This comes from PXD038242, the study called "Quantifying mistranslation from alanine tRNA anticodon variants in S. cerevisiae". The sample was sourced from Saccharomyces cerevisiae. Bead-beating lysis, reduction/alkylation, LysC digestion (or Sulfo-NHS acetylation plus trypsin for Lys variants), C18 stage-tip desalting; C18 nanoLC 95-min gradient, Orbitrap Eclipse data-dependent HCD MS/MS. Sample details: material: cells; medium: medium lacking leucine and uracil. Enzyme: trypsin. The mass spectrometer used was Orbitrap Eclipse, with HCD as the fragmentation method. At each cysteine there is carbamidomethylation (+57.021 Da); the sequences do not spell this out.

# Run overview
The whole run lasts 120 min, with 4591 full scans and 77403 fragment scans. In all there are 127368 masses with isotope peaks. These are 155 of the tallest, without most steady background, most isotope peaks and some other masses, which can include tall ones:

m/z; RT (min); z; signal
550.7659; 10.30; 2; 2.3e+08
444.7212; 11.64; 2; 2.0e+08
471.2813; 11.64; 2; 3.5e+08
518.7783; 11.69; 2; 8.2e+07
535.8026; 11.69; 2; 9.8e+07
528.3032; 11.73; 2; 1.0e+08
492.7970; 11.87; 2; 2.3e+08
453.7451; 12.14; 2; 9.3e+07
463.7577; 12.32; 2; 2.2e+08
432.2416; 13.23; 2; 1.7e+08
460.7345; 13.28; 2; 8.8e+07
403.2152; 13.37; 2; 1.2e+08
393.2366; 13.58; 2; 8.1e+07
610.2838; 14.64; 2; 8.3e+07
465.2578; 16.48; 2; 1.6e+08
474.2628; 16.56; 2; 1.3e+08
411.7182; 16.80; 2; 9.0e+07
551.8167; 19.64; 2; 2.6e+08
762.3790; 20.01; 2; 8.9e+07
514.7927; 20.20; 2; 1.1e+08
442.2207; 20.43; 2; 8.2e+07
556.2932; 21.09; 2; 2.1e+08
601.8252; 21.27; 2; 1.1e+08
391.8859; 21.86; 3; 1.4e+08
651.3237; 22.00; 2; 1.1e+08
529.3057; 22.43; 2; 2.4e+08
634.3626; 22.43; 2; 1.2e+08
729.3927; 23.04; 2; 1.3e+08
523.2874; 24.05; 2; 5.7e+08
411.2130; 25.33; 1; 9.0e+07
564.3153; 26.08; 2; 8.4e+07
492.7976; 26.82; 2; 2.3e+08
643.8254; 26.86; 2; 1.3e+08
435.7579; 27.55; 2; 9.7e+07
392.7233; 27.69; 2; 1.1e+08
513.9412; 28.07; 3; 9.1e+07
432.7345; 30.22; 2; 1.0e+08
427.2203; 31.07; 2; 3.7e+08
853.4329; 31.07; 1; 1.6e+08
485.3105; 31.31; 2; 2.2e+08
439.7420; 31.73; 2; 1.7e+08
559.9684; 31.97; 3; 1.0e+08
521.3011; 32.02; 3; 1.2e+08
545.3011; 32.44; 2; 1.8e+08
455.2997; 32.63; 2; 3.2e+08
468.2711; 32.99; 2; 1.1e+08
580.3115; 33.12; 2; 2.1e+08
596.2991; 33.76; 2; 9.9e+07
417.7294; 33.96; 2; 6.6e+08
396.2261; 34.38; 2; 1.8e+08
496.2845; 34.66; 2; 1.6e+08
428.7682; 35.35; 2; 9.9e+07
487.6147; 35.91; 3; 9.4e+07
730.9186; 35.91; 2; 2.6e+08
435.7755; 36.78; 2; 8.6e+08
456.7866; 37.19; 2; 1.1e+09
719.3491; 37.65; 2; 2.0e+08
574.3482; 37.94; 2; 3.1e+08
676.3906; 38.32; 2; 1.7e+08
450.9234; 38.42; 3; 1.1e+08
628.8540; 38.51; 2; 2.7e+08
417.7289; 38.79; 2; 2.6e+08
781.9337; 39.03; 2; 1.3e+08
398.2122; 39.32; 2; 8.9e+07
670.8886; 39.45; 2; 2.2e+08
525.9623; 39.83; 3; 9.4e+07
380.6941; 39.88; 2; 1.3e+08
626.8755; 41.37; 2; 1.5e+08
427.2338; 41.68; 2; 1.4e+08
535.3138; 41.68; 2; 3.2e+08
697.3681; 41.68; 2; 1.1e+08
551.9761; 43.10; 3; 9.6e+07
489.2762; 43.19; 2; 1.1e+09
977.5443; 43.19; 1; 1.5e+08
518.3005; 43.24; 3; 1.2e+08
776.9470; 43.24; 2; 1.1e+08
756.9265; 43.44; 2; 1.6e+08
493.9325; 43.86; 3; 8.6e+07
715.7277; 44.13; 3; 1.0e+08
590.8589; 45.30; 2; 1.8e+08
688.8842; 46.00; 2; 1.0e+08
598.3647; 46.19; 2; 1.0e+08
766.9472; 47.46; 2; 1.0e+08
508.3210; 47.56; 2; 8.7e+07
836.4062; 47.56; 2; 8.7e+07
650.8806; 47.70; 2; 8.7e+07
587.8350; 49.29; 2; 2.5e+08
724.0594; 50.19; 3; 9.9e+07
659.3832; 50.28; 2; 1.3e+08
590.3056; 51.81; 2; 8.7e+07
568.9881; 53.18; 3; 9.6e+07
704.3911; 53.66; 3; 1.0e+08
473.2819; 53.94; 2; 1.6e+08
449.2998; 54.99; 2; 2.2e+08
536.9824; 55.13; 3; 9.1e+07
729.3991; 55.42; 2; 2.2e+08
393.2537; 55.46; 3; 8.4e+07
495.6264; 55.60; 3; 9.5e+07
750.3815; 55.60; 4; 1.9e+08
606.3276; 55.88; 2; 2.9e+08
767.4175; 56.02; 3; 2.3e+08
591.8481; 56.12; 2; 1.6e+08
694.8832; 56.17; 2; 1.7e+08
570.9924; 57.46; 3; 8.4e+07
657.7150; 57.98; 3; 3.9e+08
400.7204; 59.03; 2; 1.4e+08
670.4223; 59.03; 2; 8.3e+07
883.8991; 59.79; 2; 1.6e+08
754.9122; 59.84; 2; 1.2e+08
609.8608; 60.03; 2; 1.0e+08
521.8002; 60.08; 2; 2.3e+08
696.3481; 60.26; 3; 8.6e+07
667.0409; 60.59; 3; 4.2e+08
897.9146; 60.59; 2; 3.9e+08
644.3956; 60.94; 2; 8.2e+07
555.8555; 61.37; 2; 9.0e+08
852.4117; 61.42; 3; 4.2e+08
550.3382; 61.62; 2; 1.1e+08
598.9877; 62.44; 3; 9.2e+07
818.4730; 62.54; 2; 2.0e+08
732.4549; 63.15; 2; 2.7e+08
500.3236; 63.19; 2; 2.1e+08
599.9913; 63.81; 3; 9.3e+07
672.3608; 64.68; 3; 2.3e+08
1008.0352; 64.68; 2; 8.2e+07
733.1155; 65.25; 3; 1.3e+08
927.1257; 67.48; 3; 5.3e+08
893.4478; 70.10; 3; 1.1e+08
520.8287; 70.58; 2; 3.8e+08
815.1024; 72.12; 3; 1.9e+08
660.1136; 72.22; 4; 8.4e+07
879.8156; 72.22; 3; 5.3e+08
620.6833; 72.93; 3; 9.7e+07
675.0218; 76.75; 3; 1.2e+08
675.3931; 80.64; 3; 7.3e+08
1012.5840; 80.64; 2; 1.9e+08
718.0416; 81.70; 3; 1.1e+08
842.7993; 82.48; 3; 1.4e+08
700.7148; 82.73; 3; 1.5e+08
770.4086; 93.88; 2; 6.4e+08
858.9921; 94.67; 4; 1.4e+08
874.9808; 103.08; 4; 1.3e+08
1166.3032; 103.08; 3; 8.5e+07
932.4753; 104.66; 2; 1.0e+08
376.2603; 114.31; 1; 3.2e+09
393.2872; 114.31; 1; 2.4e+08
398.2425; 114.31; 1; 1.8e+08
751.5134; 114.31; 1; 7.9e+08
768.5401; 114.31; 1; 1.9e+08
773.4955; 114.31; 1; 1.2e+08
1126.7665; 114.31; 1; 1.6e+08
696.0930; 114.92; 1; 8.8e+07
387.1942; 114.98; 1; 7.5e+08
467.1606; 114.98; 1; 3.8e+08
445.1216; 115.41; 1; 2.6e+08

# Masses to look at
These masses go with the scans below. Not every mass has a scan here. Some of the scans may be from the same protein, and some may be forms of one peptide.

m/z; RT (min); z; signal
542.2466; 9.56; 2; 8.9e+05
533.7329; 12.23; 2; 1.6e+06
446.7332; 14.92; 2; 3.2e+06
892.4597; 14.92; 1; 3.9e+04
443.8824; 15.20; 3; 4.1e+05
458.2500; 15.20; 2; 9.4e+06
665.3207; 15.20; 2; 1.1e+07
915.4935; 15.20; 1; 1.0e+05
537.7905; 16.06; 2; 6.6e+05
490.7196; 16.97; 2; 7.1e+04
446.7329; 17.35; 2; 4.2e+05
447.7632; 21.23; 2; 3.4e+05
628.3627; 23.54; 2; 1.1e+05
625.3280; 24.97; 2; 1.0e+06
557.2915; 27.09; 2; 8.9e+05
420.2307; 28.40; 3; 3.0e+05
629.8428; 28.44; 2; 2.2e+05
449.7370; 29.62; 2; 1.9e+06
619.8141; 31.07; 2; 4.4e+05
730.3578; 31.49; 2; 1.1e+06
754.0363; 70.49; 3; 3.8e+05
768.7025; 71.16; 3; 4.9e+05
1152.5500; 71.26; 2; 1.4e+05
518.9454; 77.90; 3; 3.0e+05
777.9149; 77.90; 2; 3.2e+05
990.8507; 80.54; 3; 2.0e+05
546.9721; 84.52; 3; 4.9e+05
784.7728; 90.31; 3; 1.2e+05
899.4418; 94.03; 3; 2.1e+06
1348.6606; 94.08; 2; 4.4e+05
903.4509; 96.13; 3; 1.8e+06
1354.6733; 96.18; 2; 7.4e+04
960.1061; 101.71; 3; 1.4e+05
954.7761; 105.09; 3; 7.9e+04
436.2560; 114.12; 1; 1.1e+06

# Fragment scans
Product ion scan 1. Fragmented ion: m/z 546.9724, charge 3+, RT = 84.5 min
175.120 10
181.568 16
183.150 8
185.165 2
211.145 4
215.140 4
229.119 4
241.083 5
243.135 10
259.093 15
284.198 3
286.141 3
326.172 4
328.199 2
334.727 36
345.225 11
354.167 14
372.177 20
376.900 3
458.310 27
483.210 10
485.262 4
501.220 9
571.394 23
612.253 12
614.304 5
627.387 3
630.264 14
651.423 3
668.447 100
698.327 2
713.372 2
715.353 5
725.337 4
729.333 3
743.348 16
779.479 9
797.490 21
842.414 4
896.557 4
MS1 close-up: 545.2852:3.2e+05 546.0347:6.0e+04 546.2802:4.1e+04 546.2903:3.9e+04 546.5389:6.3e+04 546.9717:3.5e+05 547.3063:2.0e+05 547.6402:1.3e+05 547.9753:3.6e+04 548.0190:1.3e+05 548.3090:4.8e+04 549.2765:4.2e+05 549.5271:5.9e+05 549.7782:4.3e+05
Candidate sequences:
1. EELEELVEPLLK(+42.01)R, probability 99%
Fragment ions: [(668.447, "y5"), (334.727, "y5^2+"), (458.310, "y3"), (571.394, "y4"), (797.490, "y6"), (372.177, "b3"), (743.348, "b6"), (259.093, "b2"), (630.264, "b5"), (354.167, "b3-H2O"), (612.253, "b5-H2O"), (345.225, "y2"), (243.135, "int EL"), (483.210, "b4-H2O"), (175.120, "y1"), (501.220, "b4"), (779.479, "y6-H2O"), (183.150, "int PL-CO"), (241.083, "b2-H2O"), (715.353, "a6"), (485.262, "int LEEL"), (211.145, "int PL"), (215.140, "int EL-CO"), (896.557, "y7"), (229.119, "int VE"), (842.414, "b7"), (725.337, "b6-H2O"), (326.172, "int VEP"), (651.423, "y5-NH3"), (284.198, "int LK(+42.01)"), (328.199, "y2-NH3")]

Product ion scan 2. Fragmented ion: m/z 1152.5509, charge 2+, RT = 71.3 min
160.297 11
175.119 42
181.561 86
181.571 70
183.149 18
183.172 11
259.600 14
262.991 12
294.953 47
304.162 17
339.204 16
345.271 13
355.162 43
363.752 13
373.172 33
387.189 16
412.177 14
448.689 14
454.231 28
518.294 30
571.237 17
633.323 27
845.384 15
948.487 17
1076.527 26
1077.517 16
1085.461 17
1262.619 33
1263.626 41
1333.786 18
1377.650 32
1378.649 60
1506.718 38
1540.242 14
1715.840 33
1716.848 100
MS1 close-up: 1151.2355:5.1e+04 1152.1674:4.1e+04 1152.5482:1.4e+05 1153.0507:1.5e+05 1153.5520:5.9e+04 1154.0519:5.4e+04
Candidate sequences:
1. DSK(+42.01)TDPLQDSVENSIDTIER, probability 90%
Fragment ions: [(355.162, "b3-H2O"), (175.119, "y1"), (1263.626, "y11 M+1"), (1715.840, "y15"), (1262.619, "y11"), (373.172, "b3"), (1377.650, "y12"), (518.294, "y4"), (454.231, "int DPLQ"), (633.323, "y5"), (1076.527, "y9"), (571.237, "b5-H2O"), (304.162, "y2"), (387.189, "int K(+42.01)TD"), (339.204, "int PLQ")]

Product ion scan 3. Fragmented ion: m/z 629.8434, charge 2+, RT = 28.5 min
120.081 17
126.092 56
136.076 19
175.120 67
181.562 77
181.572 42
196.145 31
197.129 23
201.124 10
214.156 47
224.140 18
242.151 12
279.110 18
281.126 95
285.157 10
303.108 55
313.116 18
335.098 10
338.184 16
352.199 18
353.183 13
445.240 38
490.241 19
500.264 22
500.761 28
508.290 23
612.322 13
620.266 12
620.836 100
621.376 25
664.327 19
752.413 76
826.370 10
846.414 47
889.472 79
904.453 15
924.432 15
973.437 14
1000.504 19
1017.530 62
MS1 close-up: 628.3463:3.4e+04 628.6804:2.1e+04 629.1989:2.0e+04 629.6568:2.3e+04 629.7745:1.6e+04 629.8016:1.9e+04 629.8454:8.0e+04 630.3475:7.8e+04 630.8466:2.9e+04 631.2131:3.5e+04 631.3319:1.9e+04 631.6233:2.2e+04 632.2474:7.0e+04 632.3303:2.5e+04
Candidate sequences:
1. QIQHMIK(+42.01)YR, probability 99%
Fragment ions: [(620.836, "precursor-H2O^2+"), (889.472, "y6"), (752.413, "y5"), (175.120, "y1"), (1017.530, "y7"), (126.092, "K(ac)-NH3 immonium"), (214.156, "a2"), (445.240, "y6^2+"), (500.761, "y7-NH3^2+"), (621.376, "y4"), (508.290, "y3"), (136.076, "Y immonium"), (490.241, "b4-NH3"), (1000.504, "y7-NH3"), (224.140, "b2-H2O"), (352.199, "b3-H2O"), (338.184, "y2"), (353.183, "b3-NH3"), (242.151, "b2")]

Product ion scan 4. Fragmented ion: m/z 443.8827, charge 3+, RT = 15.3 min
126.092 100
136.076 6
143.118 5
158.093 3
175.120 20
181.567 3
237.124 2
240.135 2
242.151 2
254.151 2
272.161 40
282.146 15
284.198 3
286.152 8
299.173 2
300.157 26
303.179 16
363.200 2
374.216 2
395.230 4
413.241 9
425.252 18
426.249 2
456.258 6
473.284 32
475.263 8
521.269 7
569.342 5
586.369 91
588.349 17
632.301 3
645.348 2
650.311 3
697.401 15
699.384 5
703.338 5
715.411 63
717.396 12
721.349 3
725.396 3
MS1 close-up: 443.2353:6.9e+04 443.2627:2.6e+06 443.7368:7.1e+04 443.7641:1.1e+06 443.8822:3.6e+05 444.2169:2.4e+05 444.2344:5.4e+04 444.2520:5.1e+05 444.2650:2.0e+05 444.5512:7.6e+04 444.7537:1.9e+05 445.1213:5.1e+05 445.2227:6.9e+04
Candidate sequences:
1. (+42.01)-SSYTKAEGTTSR, probability 65%
2. SSYTK(+42.01)AEGTTSR, probability 20%
Fragment ions (first sequence): [(175.120, "y1"), (521.269, "y5"), (136.076, "Y immonium"), (703.338, "y7-H2O"), (650.311, "y6"), (632.301, "y6-H2O"), (158.093, "y1-NH3"), (721.349, "y7"), (363.200, "y3")]

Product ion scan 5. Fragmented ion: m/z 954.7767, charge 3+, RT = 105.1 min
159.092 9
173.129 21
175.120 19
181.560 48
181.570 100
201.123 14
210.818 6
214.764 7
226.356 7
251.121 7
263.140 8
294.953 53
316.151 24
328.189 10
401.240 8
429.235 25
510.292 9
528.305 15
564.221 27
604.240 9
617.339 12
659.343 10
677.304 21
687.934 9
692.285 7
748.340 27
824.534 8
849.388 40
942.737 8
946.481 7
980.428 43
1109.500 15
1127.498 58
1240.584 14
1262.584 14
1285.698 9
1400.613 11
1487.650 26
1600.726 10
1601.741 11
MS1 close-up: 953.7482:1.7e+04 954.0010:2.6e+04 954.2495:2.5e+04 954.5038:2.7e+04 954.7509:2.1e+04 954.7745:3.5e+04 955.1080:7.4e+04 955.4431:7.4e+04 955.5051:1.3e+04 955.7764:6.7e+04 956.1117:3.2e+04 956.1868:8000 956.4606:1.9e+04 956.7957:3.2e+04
Candidate sequences:
1. TVDLVMSCGEK(+42.01)LSCLFMTALCNDR, probability 99%
Fragment ions: [(1127.498, "y9"), (980.428, "y8"), (849.388, "y7"), (564.221, "y4"), (748.340, "y6"), (1487.650, "y12"), (429.235, "b4"), (316.151, "b3"), (173.129, "a2"), (677.304, "y5"), (175.120, "y1"), (528.305, "b5"), (1240.584, "y10"), (201.123, "b2"), (1262.584, "b11"), (1400.613, "y11"), (1601.741, "y13 M+1"), (328.189, "int VDL"), (1600.726, "y13"), (659.343, "b6"), (510.292, "b5-H2O"), (401.240, "a4")]

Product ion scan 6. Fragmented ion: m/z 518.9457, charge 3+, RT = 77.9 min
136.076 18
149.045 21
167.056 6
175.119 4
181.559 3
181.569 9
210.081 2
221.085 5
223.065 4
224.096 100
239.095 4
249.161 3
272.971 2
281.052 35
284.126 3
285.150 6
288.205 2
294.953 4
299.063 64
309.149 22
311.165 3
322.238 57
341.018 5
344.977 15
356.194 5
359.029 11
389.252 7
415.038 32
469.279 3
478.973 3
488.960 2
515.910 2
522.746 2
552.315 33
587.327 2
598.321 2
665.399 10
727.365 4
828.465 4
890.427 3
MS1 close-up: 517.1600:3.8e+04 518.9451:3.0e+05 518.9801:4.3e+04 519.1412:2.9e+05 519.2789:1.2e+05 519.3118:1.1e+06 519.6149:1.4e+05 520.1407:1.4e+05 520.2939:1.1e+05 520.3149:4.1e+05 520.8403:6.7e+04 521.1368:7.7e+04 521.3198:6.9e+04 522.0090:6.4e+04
Candidate sequences:
1. K(+42.01)NALEEYIYTLR, probability 98%
Fragment ions: [(552.315, "y4"), (136.076, "Y immonium"), (665.399, "y5"), (389.252, "y3"), (356.194, "b3"), (175.119, "y1"), (727.365, "b6"), (828.465, "y6"), (890.427, "b7"), (469.279, "b4"), (598.321, "b5"), (288.205, "y2")]

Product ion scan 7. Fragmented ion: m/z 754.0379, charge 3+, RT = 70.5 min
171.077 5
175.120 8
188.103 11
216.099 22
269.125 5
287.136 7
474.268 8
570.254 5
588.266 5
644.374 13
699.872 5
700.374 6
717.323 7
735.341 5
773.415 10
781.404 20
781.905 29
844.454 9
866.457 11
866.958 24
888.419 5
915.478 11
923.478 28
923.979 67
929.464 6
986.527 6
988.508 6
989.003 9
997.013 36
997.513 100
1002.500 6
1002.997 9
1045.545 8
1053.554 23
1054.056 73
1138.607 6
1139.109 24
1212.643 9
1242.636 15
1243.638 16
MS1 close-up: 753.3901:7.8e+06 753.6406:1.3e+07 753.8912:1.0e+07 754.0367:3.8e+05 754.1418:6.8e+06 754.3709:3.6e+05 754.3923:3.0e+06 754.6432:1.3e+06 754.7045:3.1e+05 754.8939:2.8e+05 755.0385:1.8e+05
Candidate sequences:
1. ANQETSK(+42.01)MNDIAEK(+42.01)LAEQR, probability 30%
2. another sequence or form, probability 70%
Fragment ions: [(915.478, "y7"), (175.120, "y1"), (986.527, "y8")]

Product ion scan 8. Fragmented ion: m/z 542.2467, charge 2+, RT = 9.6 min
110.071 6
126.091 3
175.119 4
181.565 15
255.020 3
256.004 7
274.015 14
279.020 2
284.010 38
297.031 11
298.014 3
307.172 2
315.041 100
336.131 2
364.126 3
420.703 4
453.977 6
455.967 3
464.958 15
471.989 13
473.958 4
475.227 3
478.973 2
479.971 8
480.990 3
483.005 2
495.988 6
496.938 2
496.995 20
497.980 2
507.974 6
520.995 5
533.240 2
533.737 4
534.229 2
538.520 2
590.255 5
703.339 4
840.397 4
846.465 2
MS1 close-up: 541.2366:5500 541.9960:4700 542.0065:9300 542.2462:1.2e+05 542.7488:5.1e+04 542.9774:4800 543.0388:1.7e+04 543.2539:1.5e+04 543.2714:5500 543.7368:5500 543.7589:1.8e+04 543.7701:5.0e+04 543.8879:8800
Candidate sequences:
1. QDHIDNADR, probability 90%
Fragment ions: [(110.071, "H immonium"), (590.255, "y5"), (703.339, "y6"), (175.119, "y1"), (533.737, "precursor-NH3^2+"), (420.703, "y7^2+"), (840.397, "y7"), (364.126, "b3-NH3"), (475.227, "y4"), (533.240, "precursor-H2O^2+")]

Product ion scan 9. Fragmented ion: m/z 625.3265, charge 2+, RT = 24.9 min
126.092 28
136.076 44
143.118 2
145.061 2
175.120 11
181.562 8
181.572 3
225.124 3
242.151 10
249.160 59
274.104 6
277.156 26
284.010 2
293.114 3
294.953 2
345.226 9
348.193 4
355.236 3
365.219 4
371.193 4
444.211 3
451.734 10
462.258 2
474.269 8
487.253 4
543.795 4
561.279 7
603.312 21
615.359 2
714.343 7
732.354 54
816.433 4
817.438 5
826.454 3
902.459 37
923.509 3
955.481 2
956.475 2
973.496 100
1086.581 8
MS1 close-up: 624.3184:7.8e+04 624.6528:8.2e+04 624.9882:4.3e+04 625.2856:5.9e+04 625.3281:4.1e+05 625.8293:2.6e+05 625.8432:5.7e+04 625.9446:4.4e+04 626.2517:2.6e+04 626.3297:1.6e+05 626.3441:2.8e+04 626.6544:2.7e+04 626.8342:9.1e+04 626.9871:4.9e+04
Candidate sequences:
1. YLAK(+42.01)EEEK(+42.01)R, probability 90%
Fragment ions: [(973.496, "y7"), (249.160, "a2"), (732.354, "y5"), (136.076, "Y immonium"), (902.459, "y6"), (126.092, "K(ac)-NH3 immonium"), (277.156, "b2"), (603.312, "y4"), (175.120, "y1"), (242.151, "int AK(+42.01)"), (451.734, "y6^2+"), (345.226, "y2"), (474.269, "y3"), (1086.581, "y8"), (714.343, "y5-H2O"), (543.795, "y8^2+"), (487.253, "y7^2+"), (348.193, "b3"), (371.193, "int AK(+42.01)E"), (355.236, "int LAK(+42.01)"), (444.211, "b7-H2O^2+"), (956.475, "y7-NH3"), (143.118, "K(ac) immonium"), (955.481, "y7-H2O")]

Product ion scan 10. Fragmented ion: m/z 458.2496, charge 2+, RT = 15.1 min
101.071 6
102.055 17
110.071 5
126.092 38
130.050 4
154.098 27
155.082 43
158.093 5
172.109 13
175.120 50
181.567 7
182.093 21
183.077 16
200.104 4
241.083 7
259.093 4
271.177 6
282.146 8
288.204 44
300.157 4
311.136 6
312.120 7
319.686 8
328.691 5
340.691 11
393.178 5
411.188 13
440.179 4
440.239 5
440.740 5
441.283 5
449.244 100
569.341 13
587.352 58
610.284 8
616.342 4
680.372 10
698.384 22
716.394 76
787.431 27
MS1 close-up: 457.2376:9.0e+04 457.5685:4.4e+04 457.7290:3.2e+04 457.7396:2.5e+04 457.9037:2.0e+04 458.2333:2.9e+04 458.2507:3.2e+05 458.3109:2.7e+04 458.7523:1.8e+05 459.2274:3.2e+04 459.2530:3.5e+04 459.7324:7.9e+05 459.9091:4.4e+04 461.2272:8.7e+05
Candidate sequences:
1. QAEEK(+42.01)LR, probability 99%
Fragment ions: [(449.244, "precursor-H2O^2+"), (716.394, "y5"), (587.352, "y4"), (175.120, "y1"), (288.204, "y2"), (126.092, "K(ac)-NH3 immonium"), (787.431, "y6"), (698.384, "y5-H2O"), (182.093, "b2-H2O"), (102.055, "E immonium"), (183.077, "b2-NH3"), (172.109, "a2"), (569.341, "y4-H2O"), (610.284, "b5-H2O"), (282.146, "int EK(+42.01)-H2O"), (312.120, "b3-NH3"), (241.083, "int EE-H2O"), (101.071, "a1"), (311.136, "b3-H2O"), (271.177, "y2-NH3"), (441.283, "y3-NH3"), (158.093, "y1-NH3"), (200.104, "b2"), (440.179, "b4-H2O"), (300.157, "int EK(+42.01)"), (259.093, "int EE")]

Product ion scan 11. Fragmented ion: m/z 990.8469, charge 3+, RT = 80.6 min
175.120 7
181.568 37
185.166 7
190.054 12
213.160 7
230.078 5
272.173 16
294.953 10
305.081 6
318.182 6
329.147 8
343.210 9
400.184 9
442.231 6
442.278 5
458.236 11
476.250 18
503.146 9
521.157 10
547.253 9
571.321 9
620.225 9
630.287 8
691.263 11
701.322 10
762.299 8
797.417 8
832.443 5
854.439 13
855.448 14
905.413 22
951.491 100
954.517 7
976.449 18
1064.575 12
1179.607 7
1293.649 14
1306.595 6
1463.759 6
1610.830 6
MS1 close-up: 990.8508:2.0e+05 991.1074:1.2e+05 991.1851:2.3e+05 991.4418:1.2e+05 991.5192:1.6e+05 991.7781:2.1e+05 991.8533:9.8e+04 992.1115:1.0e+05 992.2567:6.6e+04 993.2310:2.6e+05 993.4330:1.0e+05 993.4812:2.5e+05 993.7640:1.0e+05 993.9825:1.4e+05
Candidate sequences:
1. IVNDVTAAAVSYGVFK(+42.01)NDLPGPEEK(+42.01)PR, probability 90%
Fragment ions: [(951.491, "y8"), (476.250, "y8^2+"), (272.173, "y2"), (1293.649, "y11"), (854.439, "y7"), (1064.575, "y9"), (400.184, "int K(+42.01)ND"), (547.253, "int FK(+42.01)ND"), (571.321, "y4"), (797.417, "y6"), (329.147, "int VND"), (185.166, "a2"), (1179.607, "y10"), (213.160, "b2"), (175.120, "y1"), (442.231, "b4"), (1463.759, "y12"), (1610.830, "y13"), (318.182, "int FK(+42.01)"), (442.278, "y3"), (230.078, "int ND")]

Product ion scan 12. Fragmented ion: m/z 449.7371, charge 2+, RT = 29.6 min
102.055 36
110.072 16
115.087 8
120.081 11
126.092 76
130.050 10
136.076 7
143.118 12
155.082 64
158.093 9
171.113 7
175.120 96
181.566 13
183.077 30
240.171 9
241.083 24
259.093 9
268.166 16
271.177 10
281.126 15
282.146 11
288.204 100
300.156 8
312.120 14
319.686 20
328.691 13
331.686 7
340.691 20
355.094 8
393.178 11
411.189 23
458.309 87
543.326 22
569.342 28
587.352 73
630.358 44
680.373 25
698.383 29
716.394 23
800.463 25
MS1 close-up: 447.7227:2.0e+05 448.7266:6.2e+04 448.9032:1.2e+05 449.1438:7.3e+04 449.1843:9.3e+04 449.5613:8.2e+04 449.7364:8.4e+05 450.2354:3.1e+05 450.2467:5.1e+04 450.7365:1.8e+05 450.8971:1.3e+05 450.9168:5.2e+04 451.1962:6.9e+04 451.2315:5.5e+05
Relative to scan 10, the neutral mass is about 17.02 Da lighter. Shared peaks include scan 10's y1, y2, y4 and y5. Moved by the same mass: scan 10's b2 to 183.077.
Candidate sequences:
1. (-17.03)-QAEEK(+42.01)LR, probability 99%
Fragment ions: [(288.204, "y2"), (175.120, "y1"), (458.309, "y3"), (126.092, "K(ac)-NH3 immonium"), (587.352, "y4"), (155.082, "a2"), (102.055, "E immonium"), (183.077, "b2"), (698.383, "y5-H2O"), (569.342, "y4-H2O"), (241.083, "int EE-H2O"), (716.394, "y5"), (312.120, "b3"), (143.118, "K(ac) immonium"), (282.146, "int EK(+42.01)-H2O"), (271.177, "y2-NH3"), (158.093, "y1-NH3"), (259.093, "int EE"), (300.156, "int EK(+42.01)")]

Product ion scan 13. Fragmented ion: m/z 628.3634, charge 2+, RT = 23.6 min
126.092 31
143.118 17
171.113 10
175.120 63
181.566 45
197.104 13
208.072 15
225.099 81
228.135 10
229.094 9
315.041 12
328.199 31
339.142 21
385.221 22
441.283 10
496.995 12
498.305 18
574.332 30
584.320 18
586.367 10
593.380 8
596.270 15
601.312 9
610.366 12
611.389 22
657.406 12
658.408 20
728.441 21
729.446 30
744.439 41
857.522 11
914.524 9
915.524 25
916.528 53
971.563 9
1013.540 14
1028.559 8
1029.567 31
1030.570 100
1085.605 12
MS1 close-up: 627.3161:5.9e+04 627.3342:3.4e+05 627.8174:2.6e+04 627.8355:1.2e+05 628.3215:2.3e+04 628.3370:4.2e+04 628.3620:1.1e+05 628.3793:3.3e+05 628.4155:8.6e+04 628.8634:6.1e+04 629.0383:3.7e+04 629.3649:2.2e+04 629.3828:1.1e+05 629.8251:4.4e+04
Candidate sequences:
1. AVNNLK(+42.01)TQK(+42.01)R, probability 90%
Fragment ions: [(175.120, "y1"), (744.439, "y5"), (126.092, "K(ac)-NH3 immonium"), (328.199, "y2-NH3"), (574.332, "y4"), (143.118, "a2"), (1085.605, "y8"), (857.522, "y6"), (171.113, "b2"), (971.563, "y7")]

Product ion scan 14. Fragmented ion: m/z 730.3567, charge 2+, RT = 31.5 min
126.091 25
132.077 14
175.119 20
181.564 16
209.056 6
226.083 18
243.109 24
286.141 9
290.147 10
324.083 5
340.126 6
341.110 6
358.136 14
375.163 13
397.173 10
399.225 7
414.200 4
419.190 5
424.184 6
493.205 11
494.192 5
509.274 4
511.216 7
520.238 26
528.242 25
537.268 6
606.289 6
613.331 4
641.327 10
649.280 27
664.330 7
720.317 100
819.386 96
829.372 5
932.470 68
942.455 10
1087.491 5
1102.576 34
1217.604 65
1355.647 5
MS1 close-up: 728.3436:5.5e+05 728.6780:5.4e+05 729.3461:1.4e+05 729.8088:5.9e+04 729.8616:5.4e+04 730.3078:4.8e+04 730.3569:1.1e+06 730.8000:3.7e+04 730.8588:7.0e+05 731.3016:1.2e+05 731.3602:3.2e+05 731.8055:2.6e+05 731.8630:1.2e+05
Candidate sequences:
1. NQDK(+42.01)LVAETEDR, probability 99%
Fragment ions: [(720.317, "y6"), (819.386, "y7"), (932.470, "y8"), (1217.604, "y10"), (1102.576, "y9"), (649.280, "y5"), (520.238, "y4"), (528.242, "b4"), (126.091, "K(ac)-NH3 immonium"), (243.109, "b2"), (175.119, "y1"), (226.083, "b2-NH3"), (358.136, "b3"), (290.147, "y2"), (641.327, "b5"), (286.141, "int DK(+42.01)"), (664.330, "y11-H2O^2+"), (511.216, "b4-NH3"), (399.225, "int DK(+42.01)L"), (341.110, "b3-NH3"), (340.126, "b3-H2O"), (419.190, "y3"), (414.200, "int QDK(+42.01)"), (613.331, "a5")]

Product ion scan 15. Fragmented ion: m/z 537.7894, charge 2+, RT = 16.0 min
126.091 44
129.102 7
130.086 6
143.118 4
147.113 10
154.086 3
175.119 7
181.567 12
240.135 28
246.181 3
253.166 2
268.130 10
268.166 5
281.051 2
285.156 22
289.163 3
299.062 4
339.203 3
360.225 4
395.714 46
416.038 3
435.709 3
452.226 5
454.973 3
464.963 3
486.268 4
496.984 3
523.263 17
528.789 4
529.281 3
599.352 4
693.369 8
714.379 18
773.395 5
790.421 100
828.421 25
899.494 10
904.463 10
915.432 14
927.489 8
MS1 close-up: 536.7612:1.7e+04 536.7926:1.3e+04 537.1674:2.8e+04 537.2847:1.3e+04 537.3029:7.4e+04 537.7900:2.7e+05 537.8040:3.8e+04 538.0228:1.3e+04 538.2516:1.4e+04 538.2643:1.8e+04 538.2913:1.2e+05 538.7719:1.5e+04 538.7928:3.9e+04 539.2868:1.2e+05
Candidate sequences:
1. K(+42.01)NPK(+42.01)AYNR, probability 90%
Fragment ions: [(790.421, "y6"), (395.714, "y6^2+"), (126.091, "K(ac)-NH3 immonium"), (285.156, "b2"), (523.263, "y4"), (268.130, "b2-NH3"), (904.463, "y7"), (693.369, "y5"), (175.119, "y1"), (452.226, "y3"), (773.395, "y6-NH3"), (268.166, "int PK(+42.01)"), (528.789, "precursor-H2O^2+"), (143.118, "a1"), (339.203, "int PK(+42.01)A"), (289.163, "y2")]

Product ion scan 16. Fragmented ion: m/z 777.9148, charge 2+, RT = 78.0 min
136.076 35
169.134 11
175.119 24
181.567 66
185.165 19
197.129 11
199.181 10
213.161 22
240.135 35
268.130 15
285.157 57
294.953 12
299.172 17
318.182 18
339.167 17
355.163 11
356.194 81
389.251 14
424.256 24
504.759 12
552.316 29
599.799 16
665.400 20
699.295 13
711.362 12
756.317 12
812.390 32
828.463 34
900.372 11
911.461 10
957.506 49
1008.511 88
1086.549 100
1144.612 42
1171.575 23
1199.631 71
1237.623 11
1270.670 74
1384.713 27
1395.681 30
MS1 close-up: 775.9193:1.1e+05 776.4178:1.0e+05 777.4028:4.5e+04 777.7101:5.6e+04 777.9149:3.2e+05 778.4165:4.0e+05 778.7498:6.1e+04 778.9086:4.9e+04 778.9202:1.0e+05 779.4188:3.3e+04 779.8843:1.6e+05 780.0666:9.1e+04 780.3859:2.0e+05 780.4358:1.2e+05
The same neutral mass as scan 6, at another charge and at about the same time. Recurring here: scan 6's b3, y1, y3, y4, y5 and y6.
Candidate sequences:
1. K(+42.01)NALEEYIYTLR, probability 99%
Fragment ions: [(1086.549, "y8"), (356.194, "b3"), (1270.670, "y10"), (1199.631, "y9"), (285.157, "b2"), (957.506, "y7"), (136.076, "Y immonium"), (828.463, "y6"), (552.316, "y4"), (1384.713, "y11"), (175.119, "y1"), (665.400, "y5"), (299.172, "int NAL"), (339.167, "b3-NH3"), (268.130, "b2-NH3"), (389.251, "y3")]

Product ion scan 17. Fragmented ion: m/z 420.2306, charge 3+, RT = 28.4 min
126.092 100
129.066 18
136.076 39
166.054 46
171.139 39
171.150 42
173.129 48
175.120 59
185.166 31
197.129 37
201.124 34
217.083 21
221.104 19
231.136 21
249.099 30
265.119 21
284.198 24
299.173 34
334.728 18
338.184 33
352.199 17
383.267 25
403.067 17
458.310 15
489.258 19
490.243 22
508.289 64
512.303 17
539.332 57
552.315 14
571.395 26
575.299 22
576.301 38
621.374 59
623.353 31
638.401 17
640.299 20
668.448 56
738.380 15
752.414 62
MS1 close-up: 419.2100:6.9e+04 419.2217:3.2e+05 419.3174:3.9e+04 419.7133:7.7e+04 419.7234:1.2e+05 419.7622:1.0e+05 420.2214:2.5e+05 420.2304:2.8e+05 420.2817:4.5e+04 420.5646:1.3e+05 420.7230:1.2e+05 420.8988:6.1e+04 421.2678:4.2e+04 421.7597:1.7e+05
Same neutral mass as scan 3, at another charge and at about the same time. Shared peaks include that scan's y1, y2, y3, y4 and y5.
Candidate sequences:
1. QIQHMIK(+42.01)YR, probability 99%
Fragment ions: [(126.092, "K(ac)-NH3 immonium"), (508.289, "y3"), (752.414, "y5"), (621.374, "y4"), (175.120, "y1"), (136.076, "Y immonium"), (338.184, "y2"), (490.243, "b4-NH3"), (489.258, "b4-H2O"), (352.199, "b3-H2O")]

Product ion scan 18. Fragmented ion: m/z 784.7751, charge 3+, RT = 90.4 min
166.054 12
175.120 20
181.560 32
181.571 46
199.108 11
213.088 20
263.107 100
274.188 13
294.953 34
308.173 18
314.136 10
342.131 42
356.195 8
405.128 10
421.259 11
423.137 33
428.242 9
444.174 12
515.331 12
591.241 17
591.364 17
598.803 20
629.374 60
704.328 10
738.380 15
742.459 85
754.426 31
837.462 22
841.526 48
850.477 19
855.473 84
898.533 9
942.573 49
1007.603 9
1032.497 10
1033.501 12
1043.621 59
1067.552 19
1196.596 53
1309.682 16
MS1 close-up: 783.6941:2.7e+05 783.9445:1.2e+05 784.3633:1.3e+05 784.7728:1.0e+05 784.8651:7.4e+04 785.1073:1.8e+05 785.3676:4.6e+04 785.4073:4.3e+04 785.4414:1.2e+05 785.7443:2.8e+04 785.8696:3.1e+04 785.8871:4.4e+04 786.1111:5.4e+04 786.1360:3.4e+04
Candidate sequences:
1. K(+42.01)HIK(+42.01)YTPDELTTVLNQLVR, probability 90%
Fragment ions: [(742.459, "y6"), (855.473, "b6"), (629.374, "y5"), (1043.621, "y9"), (1196.596, "b9"), (942.573, "y8"), (841.526, "y7"), (342.131, "int PDE"), (754.426, "b5"), (837.462, "b6-H2O"), (175.120, "y1"), (213.088, "int PD"), (598.803, "b9^2+"), (1067.552, "b8"), (308.173, "b2"), (591.364, "b4"), (1309.682, "b10"), (274.188, "y2"), (515.331, "y4"), (199.108, "int TP"), (421.259, "b3"), (314.136, "int TPD"), (428.242, "b6^2+"), (356.195, "int LNQ")]

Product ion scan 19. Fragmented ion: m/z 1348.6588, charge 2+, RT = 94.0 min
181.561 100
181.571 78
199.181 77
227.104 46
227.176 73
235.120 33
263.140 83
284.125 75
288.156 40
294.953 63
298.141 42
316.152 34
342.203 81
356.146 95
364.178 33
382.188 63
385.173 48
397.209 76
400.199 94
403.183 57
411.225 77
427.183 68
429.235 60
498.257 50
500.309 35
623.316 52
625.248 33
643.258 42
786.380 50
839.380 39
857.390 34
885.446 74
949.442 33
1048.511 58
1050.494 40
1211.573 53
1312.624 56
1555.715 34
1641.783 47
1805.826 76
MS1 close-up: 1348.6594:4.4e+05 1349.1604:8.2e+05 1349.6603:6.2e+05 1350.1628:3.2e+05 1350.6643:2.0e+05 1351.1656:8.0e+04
Candidate sequences:
1. LLDSVTPEEASELTYYGSEVIHPF, probability 90%
Fragment ions: [(356.146, "int PEE"), (400.199, "y3"), (263.140, "y2"), (342.203, "b3"), (199.181, "a2"), (411.225, "b4-H2O"), (885.446, "y8"), (227.176, "b2"), (427.183, "int PEEA"), (382.188, "y3-H2O"), (429.235, "b4"), (1048.511, "y9"), (403.183, "int DSVT"), (1312.624, "y11"), (1211.573, "y10"), (1641.783, "y14"), (298.141, "int LDS-H2O"), (643.258, "int PEEASE"), (288.156, "int SVT"), (316.152, "int LDS")]

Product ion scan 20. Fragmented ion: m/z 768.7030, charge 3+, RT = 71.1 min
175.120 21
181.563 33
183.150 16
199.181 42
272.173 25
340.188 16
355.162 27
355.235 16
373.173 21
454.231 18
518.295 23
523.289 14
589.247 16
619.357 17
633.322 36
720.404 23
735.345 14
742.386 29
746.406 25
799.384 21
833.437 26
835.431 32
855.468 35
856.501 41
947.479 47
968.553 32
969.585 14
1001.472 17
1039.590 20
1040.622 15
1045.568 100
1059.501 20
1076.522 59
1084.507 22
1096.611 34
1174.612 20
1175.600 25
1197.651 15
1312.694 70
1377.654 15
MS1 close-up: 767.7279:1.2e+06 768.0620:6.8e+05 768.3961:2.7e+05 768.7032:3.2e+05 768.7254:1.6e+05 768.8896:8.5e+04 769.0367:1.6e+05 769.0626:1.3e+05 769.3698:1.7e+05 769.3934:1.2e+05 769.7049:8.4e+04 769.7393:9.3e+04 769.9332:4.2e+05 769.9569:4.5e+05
The same neutral mass as scan 2, at another charge and at about the same time. The peaks in common include scan 2's b3, y1, y4, y5, y9 and y12.
Candidate sequences:
1. DSK(+42.01)TDPLQDSVENSIDTIER, probability 98%
Fragment ions: [(1076.522, "y9"), (947.479, "y8"), (633.322, "y5"), (355.162, "b3-H2O"), (833.437, "y7"), (746.406, "y6"), (1175.600, "y10"), (518.295, "y4"), (175.120, "y1"), (799.384, "b7"), (373.173, "b3"), (1059.501, "y9-NH3"), (454.231, "int DPLQ"), (589.247, "b5"), (1377.654, "y12")]

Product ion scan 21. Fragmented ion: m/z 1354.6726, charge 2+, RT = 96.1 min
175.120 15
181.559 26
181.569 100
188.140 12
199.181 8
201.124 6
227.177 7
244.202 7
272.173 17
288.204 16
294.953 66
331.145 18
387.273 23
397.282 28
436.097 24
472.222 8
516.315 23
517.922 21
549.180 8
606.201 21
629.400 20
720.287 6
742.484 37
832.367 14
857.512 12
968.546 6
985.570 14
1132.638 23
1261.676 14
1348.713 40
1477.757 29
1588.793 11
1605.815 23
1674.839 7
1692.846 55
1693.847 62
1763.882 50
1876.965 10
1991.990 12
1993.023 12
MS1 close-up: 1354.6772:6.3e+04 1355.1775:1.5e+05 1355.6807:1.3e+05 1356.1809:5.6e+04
Candidate sequences:
1. LLK(+42.01)CCDLASQESEFQDIIEVIR, probability 99%
Fragment ions: [(1693.847, "y14 M+1"), (1692.846, "y14"), (1763.882, "y15"), (1348.713, "y11"), (742.484, "y6"), (1477.757, "y12"), (397.282, "b3"), (436.097, "int CCD"), (1132.638, "y9"), (387.273, "y3"), (1605.815, "y13"), (516.315, "y4"), (606.201, "int K(+42.01)CCD"), (629.400, "y5"), (331.145, "int K(+42.01)C"), (288.204, "y2"), (175.120, "y1"), (1261.676, "y10"), (985.570, "y8"), (832.367, "b6"), (1991.990, "y17"), (857.512, "y7"), (1588.793, "y13-NH3"), (1876.965, "y16"), (199.181, "a2"), (549.180, "int CCDL"), (1674.839, "y14-H2O"), (227.177, "b2"), (968.546, "y8-NH3")]

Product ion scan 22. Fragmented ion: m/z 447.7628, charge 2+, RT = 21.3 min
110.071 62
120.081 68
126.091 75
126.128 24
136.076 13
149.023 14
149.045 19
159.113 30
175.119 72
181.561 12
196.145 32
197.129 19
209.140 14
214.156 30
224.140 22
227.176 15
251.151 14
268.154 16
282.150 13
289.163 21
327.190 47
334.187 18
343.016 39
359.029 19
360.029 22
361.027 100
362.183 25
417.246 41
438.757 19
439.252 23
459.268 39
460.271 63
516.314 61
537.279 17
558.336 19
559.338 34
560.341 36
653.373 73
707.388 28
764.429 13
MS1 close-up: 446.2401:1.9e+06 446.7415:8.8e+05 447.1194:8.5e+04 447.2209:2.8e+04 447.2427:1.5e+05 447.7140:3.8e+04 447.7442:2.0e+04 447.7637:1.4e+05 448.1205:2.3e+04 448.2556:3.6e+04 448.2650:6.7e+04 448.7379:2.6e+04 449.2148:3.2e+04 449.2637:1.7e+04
Candidate sequences:
1. QLHVLER, probability 99%
Fragment ions: [(653.373, "y5"), (175.119, "y1"), (460.271, "b4-H2O"), (110.071, "H immonium"), (516.314, "y4"), (327.190, "y5^2+"), (417.246, "y3"), (214.156, "a2"), (362.183, "b3-NH3"), (439.252, "precursor-NH3^2+"), (224.140, "b2-H2O"), (438.757, "precursor-H2O^2+"), (251.151, "int LH")]

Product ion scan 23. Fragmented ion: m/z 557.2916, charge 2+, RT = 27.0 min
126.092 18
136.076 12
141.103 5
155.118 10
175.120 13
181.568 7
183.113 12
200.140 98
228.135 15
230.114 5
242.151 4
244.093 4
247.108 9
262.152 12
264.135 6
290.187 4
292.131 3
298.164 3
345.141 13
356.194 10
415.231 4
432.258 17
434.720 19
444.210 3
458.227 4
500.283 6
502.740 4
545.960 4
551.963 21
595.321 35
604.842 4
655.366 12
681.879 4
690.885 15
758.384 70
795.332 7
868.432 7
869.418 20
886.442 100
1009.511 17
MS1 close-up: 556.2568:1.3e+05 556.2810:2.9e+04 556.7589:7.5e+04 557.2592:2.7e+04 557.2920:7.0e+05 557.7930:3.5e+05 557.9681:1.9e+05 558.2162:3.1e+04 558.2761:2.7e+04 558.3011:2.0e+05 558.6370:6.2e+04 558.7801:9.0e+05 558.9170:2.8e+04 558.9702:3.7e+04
Candidate sequences:
1. NIQYYK(+42.01)SR, probability 99%
Fragment ions: [(886.442, "y6"), (200.140, "a2"), (758.384, "y5"), (595.321, "y4"), (869.418, "y6-NH3"), (434.720, "y6-H2O^2+"), (126.092, "K(ac)-NH3 immonium"), (432.258, "y3"), (228.135, "b2"), (175.120, "y1"), (262.152, "y2"), (136.076, "Y immonium"), (356.194, "b3"), (868.432, "y6-H2O"), (264.135, "int QY-CO"), (415.231, "y3-NH3"), (242.151, "int IQ"), (292.131, "int QY"), (298.164, "y4^2+")]

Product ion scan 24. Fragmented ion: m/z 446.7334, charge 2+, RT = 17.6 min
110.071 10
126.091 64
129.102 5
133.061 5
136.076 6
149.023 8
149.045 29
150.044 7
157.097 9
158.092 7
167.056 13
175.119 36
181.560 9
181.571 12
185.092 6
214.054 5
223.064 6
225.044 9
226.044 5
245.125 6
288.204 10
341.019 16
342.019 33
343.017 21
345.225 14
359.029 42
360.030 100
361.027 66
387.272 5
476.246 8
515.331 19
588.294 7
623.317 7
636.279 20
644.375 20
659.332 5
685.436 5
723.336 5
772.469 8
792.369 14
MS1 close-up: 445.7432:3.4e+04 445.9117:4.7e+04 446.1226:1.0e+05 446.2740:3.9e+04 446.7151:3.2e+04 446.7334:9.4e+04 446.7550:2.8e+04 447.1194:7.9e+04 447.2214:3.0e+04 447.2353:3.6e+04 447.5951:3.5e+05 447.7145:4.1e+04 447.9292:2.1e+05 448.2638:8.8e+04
Candidate sequences:
1. TM(+15.99)EQVIR, probability 90%
Fragment ions: [(175.119, "y1"), (644.375, "y5"), (515.331, "y4"), (288.204, "y2"), (158.092, "y1-NH3"), (185.092, "b2-CH4SO"), (387.272, "y3")]

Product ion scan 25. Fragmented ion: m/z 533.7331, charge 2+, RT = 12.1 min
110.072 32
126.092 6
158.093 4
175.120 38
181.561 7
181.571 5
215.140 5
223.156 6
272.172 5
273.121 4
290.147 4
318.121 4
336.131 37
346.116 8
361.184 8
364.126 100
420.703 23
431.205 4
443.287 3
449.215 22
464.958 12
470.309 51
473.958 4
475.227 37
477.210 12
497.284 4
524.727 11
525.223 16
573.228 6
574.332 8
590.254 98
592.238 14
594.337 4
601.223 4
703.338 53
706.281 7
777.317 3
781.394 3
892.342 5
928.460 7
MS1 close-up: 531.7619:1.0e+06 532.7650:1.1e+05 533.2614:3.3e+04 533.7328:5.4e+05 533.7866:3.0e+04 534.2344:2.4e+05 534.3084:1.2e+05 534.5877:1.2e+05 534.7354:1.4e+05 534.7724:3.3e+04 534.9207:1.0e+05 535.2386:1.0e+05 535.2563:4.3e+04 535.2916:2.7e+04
Compared with scan 8, this peptide measures about 17.03 Da lighter. The peaks in common include that scan's y1, y4, y5, y6 and y7^2+.
Candidate sequences:
1. (-17.03)-QDHIDNADR, probability 99%
Fragment ions: [(364.126, "b3"), (590.254, "y5"), (703.338, "y6"), (175.120, "y1"), (475.227, "y4"), (336.131, "a3"), (110.072, "H immonium"), (420.703, "y7^2+"), (449.215, "a4"), (525.223, "precursor-NH3^2+"), (592.238, "b5"), (477.210, "b4"), (524.727, "precursor-H2O^2+"), (361.184, "y3"), (346.116, "b3-H2O"), (706.281, "b6"), (573.228, "y5-NH3"), (892.342, "b8"), (273.121, "y2-NH3"), (158.093, "y1-NH3"), (290.147, "y2"), (777.317, "b7")]

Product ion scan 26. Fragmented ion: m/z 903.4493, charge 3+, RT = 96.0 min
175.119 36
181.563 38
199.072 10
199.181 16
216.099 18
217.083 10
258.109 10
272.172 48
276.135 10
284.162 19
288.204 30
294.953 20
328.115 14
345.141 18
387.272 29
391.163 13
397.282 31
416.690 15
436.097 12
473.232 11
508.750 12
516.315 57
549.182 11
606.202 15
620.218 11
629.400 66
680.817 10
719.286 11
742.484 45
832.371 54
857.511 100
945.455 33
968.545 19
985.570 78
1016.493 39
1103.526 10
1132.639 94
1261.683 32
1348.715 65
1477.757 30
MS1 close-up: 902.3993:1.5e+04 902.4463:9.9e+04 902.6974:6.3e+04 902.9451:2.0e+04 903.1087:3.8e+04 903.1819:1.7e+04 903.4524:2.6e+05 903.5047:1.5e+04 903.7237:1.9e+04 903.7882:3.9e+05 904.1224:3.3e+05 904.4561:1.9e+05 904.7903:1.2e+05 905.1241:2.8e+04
Same neutral mass as scan 21, at another charge and at about the same time. Shared peaks include that scan's y5, y6, y7, y8, y9, y10, y11 and y12.
Candidate sequences:
1. LLK(+42.01)CCDLASQESEFQDIIEVIR, probability 80%
2. (+42.01)-LLKCCDLASQESEFQDIIEVIR, probability 20%
Fragment ions (first sequence): [(857.511, "y7"), (1132.639, "y9"), (985.570, "y8"), (629.400, "y5"), (1348.715, "y11"), (516.315, "y4"), (832.371, "b6"), (742.484, "y6"), (1016.493, "b8"), (175.119, "y1"), (945.455, "b7"), (1261.683, "y10"), (397.282, "b3"), (288.204, "y2"), (1477.757, "y12"), (387.272, "y3"), (968.545, "y8-NH3"), (345.141, "int SQE"), (216.099, "int SQ"), (199.181, "a2"), (606.202, "int K(+42.01)CCD"), (416.690, "b6^2+"), (391.163, "int FQD"), (436.097, "int CCD"), (508.750, "b8^2+"), (549.182, "int CCDL"), (473.232, "b7^2+"), (276.135, "int FQ"), (1103.526, "b9"), (680.817, "b11^2+"), (217.083, "int ES"), (258.109, "int QE"), (199.072, "int ES-H2O")]

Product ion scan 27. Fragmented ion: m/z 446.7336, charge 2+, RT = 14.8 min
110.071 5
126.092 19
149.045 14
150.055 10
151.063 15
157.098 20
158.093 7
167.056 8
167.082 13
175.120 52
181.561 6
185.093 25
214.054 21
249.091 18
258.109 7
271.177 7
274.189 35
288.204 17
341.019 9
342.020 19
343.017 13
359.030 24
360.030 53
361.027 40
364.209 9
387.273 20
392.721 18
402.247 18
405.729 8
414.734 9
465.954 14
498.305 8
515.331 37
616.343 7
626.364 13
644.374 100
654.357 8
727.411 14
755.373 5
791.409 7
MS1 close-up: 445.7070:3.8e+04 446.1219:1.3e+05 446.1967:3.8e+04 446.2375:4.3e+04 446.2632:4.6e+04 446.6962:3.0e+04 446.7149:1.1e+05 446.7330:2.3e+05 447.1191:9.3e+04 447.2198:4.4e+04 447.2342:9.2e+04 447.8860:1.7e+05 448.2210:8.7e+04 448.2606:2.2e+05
Same precursor as scan 24, but 3 min earlier. Shared peaks include scan 24's y1, y2, y3, y4 and y5.
Candidate sequences:
1. TM(+15.99)EQVIR, probability 99%
Fragment ions: [(644.374, "y5"), (175.120, "y1"), (515.331, "y4"), (185.093, "b2-CH4SO"), (387.273, "y3"), (249.091, "b2"), (288.204, "y2"), (727.411, "y6-CH4SO"), (626.364, "y5-H2O"), (414.734, "precursor-CH4SO^2+"), (498.305, "y4-NH3"), (158.093, "y1-NH3"), (271.177, "y2-NH3"), (791.409, "y6")]

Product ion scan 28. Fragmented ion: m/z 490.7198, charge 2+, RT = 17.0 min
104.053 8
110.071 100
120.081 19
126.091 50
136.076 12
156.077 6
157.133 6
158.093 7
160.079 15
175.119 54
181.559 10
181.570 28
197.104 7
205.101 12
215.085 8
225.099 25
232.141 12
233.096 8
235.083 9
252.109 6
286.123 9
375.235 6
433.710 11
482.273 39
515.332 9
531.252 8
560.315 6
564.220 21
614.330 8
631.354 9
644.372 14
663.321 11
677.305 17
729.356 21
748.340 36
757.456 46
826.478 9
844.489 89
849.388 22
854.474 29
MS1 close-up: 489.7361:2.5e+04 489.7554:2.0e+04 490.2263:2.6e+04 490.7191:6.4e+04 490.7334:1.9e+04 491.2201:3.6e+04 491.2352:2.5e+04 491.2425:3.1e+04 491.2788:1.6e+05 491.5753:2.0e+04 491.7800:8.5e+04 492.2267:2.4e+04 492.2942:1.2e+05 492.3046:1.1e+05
Compared with scan 5, the neutral mass is about 1881.88 Da lighter. Shared peaks include that scan's y1, y4, y5, y6 and y7.
Candidate sequences:
1. MTALCNDR, probability 99%
Fragment ions: [(175.119, "y1"), (748.340, "y6"), (849.388, "y7"), (564.220, "y4"), (677.305, "y5"), (205.101, "a2"), (286.123, "b3-H2O"), (233.096, "b2"), (215.085, "b2-H2O"), (104.053, "M immonium"), (158.093, "y1-NH3")]

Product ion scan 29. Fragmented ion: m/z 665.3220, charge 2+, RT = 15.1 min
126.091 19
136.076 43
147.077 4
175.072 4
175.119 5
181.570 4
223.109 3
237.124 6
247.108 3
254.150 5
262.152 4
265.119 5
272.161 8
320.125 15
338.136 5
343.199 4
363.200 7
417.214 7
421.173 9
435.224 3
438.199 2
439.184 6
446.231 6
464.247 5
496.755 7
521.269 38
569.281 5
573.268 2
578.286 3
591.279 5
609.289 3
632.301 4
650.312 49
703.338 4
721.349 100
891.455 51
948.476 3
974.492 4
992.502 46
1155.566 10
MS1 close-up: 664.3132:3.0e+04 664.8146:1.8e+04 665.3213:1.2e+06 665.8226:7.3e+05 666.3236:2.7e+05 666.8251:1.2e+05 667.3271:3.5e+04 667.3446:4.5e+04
Candidate sequences:
1. SSYTK(+42.01)AEGTTSR, probability 99%
Fragment ions: [(721.349, "y7"), (891.455, "y8"), (650.312, "y6"), (992.502, "y9"), (136.076, "Y immonium"), (521.269, "y5"), (126.091, "K(ac)-NH3 immonium"), (320.125, "b3-H2O"), (1155.566, "y10"), (421.173, "b4-H2O"), (272.161, "int TK(+42.01)"), (417.214, "int YTK(+42.01)-H2O"), (363.200, "y3"), (496.755, "y9^2+"), (237.124, "int YT-CO"), (439.184, "b4"), (446.231, "y8^2+"), (265.119, "int YT"), (569.281, "y10-H2O^2+"), (591.279, "b5-H2O"), (464.247, "y4"), (254.150, "int TK(+42.01)-H2O"), (338.136, "b3"), (175.119, "y1"), (175.072, "b2"), (262.152, "y2"), (343.199, "int TK(+42.01)A"), (974.492, "y9-H2O"), (147.077, "a2"), (703.338, "y7-H2O"), (632.301, "y6-H2O"), (247.108, "int YT-H2O"), (435.224, "int YTK(+42.01)"), (578.286, "y10^2+"), (609.289, "b5")]

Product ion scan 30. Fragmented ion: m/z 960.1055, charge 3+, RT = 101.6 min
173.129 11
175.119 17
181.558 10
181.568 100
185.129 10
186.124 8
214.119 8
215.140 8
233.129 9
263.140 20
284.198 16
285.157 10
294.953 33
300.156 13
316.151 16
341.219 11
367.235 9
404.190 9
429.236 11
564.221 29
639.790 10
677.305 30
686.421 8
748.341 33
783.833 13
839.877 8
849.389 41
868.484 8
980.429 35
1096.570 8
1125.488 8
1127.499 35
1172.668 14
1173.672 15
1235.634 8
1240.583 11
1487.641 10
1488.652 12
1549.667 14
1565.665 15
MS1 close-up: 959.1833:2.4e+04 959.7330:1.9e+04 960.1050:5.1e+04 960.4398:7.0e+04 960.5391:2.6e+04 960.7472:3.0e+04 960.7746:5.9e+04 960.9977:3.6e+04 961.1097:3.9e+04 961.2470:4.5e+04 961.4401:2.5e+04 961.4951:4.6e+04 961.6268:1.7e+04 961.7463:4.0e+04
Compared with scan 5, the neutral mass is about 15.99 Da heavier. Shared peaks include scan 5's y4, y5, y6, y7, y8, y9, y10 and y12.
Candidate sequences:
1. TVDLVM(+15.99)SCGEK(+42.01)LSCLFMTALCNDR, probability 99%
Fragment ions: [(849.389, "y7"), (1127.499, "y9"), (980.429, "y8"), (748.341, "y6"), (677.305, "y5"), (564.221, "y4"), (175.119, "y1"), (316.151, "b3"), (284.198, "int K(+42.01)L"), (300.156, "int EK(+42.01)"), (1488.652, "y12 M+1"), (1240.583, "y10"), (429.236, "b4"), (173.129, "a2"), (185.129, "int AL"), (639.790, "b11^2+"), (1487.641, "y12"), (404.190, "y3")]

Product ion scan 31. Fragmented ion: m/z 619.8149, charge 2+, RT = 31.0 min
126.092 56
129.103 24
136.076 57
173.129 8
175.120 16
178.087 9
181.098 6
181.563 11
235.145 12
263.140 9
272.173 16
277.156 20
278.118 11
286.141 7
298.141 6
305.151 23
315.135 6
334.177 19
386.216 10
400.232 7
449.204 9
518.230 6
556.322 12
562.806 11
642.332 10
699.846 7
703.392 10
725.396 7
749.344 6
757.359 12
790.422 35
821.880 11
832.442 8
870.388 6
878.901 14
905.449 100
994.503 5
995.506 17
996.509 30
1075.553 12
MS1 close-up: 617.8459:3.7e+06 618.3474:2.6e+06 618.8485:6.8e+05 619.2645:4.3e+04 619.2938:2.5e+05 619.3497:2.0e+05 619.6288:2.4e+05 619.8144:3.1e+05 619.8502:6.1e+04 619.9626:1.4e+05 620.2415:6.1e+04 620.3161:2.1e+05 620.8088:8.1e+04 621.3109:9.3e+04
Candidate sequences:
1. YK(+42.01)DSFK(+42.01)NPR, probability 90%
Fragment ions: [(905.449, "y7"), (136.076, "Y immonium"), (126.092, "K(ac)-NH3 immonium"), (790.422, "y6"), (334.177, "b2"), (272.173, "y2"), (175.120, "y1"), (556.322, "y4"), (1075.553, "y8"), (386.216, "y3"), (703.392, "y5"), (449.204, "b3"), (286.141, "int K(+42.01)D"), (518.230, "b4-H2O")]

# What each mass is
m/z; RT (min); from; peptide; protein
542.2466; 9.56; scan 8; QDHIDNADR; HOM3
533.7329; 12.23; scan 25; (-17.03)-QDHIDNADR; HOM3
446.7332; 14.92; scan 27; TM(+15.99)EQVIR; HOM3
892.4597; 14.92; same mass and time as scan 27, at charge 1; TM(+15.99)EQVIR; HOM3
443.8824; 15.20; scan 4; (+42.01)-SSYTKAEGTTSR (site uncertain); HOM3
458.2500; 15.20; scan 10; QAEEK(+42.01)LR; HOM3
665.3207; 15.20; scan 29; SSYTK(+42.01)AEGTTSR; HOM3
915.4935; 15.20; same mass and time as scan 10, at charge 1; QAEEK(+42.01)LR; HOM3
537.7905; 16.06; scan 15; K(+42.01)NPK(+42.01)AYNR; SSE2
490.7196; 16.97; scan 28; MTALCNDR; HOM3
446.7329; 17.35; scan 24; TM(+15.99)EQVIR; HOM3
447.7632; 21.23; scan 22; QLHVLER; ERP3
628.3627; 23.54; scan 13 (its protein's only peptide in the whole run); AVNNLK(+42.01)TQK(+42.01)R; RAD16 (rests on one peptide)
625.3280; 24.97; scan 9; YLAK(+42.01)EEEK(+42.01)R; SSE2
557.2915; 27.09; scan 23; NIQYYK(+42.01)SR; ERP3
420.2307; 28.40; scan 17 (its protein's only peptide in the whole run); QIQHMIK(+42.01)YR; RER1 (rests on one peptide)
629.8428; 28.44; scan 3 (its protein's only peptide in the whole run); QIQHMIK(+42.01)YR; RER1 (rests on one peptide)
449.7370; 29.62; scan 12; (-17.03)-QAEEK(+42.01)LR; HOM3
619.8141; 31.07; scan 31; YK(+42.01)DSFK(+42.01)NPR; EXO70
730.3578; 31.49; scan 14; NQDK(+42.01)LVAETEDR; SSE2
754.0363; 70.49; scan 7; ANQETSK(+42.01)MNDIAEK(+42.01)LAEQR (only a guess); SSE2, if the peptide is right
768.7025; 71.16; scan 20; DSK(+42.01)TDPLQDSVENSIDTIER; ERP3
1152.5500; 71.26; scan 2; DSK(+42.01)TDPLQDSVENSIDTIER; ERP3
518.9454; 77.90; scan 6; K(+42.01)NALEEYIYTLR; SSE2
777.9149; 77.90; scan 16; K(+42.01)NALEEYIYTLR; SSE2
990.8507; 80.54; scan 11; IVNDVTAAAVSYGVFK(+42.01)NDLPGPEEK(+42.01)PR; SSE2
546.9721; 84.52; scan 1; EELEELVEPLLK(+42.01)R; SSE2
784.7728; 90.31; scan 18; K(+42.01)HIK(+42.01)YTPDELTTVLNQLVR; EXO70
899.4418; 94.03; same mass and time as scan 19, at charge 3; LLDSVTPEEASELTYYGSEVIHPF; HOM3
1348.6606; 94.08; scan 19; LLDSVTPEEASELTYYGSEVIHPF; HOM3
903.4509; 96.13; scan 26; LLK(+42.01)CCDLASQESEFQDIIEVIR (site uncertain); HOM3
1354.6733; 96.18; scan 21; LLK(+42.01)CCDLASQESEFQDIIEVIR; HOM3
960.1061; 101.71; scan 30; TVDLVM(+15.99)SCGEK(+42.01)LSCLFMTALCNDR; HOM3
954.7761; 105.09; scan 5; TVDLVMSCGEK(+42.01)LSCLFMTALCNDR; HOM3
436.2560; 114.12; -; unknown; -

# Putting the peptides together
- Scans 1, 6, 9, 11, 14, 15 and 16: 6 peptides of Heat shock protein homolog SSE2 (SSE2, P32590). These scans cover residues 171-197, 259-266, 304-316, 559-582 and 642-650 of its 693 residues. Scan 7 may belong here too.
- Scans 2, 20, 22 and 23: 3 peptides of Protein ERP3 (ERP3, Q12403). These scans cover residues 142-176 of its 225 residues.
- Scans 4, 5, 8, 10, 12, 19, 21, 24, 25, 26, 27, 28, 29 and 30: 8 peptides of Aspartokinase (HOM3, P10869). These scans cover residues 57-99, 138-161, 271-301 and 420-426 of its 527 residues.
- Scans 18 and 31: 2 peptides of Exocyst complex component EXO70 (EXO70, P19658). These scans cover residues 596-623 of its 623 residues.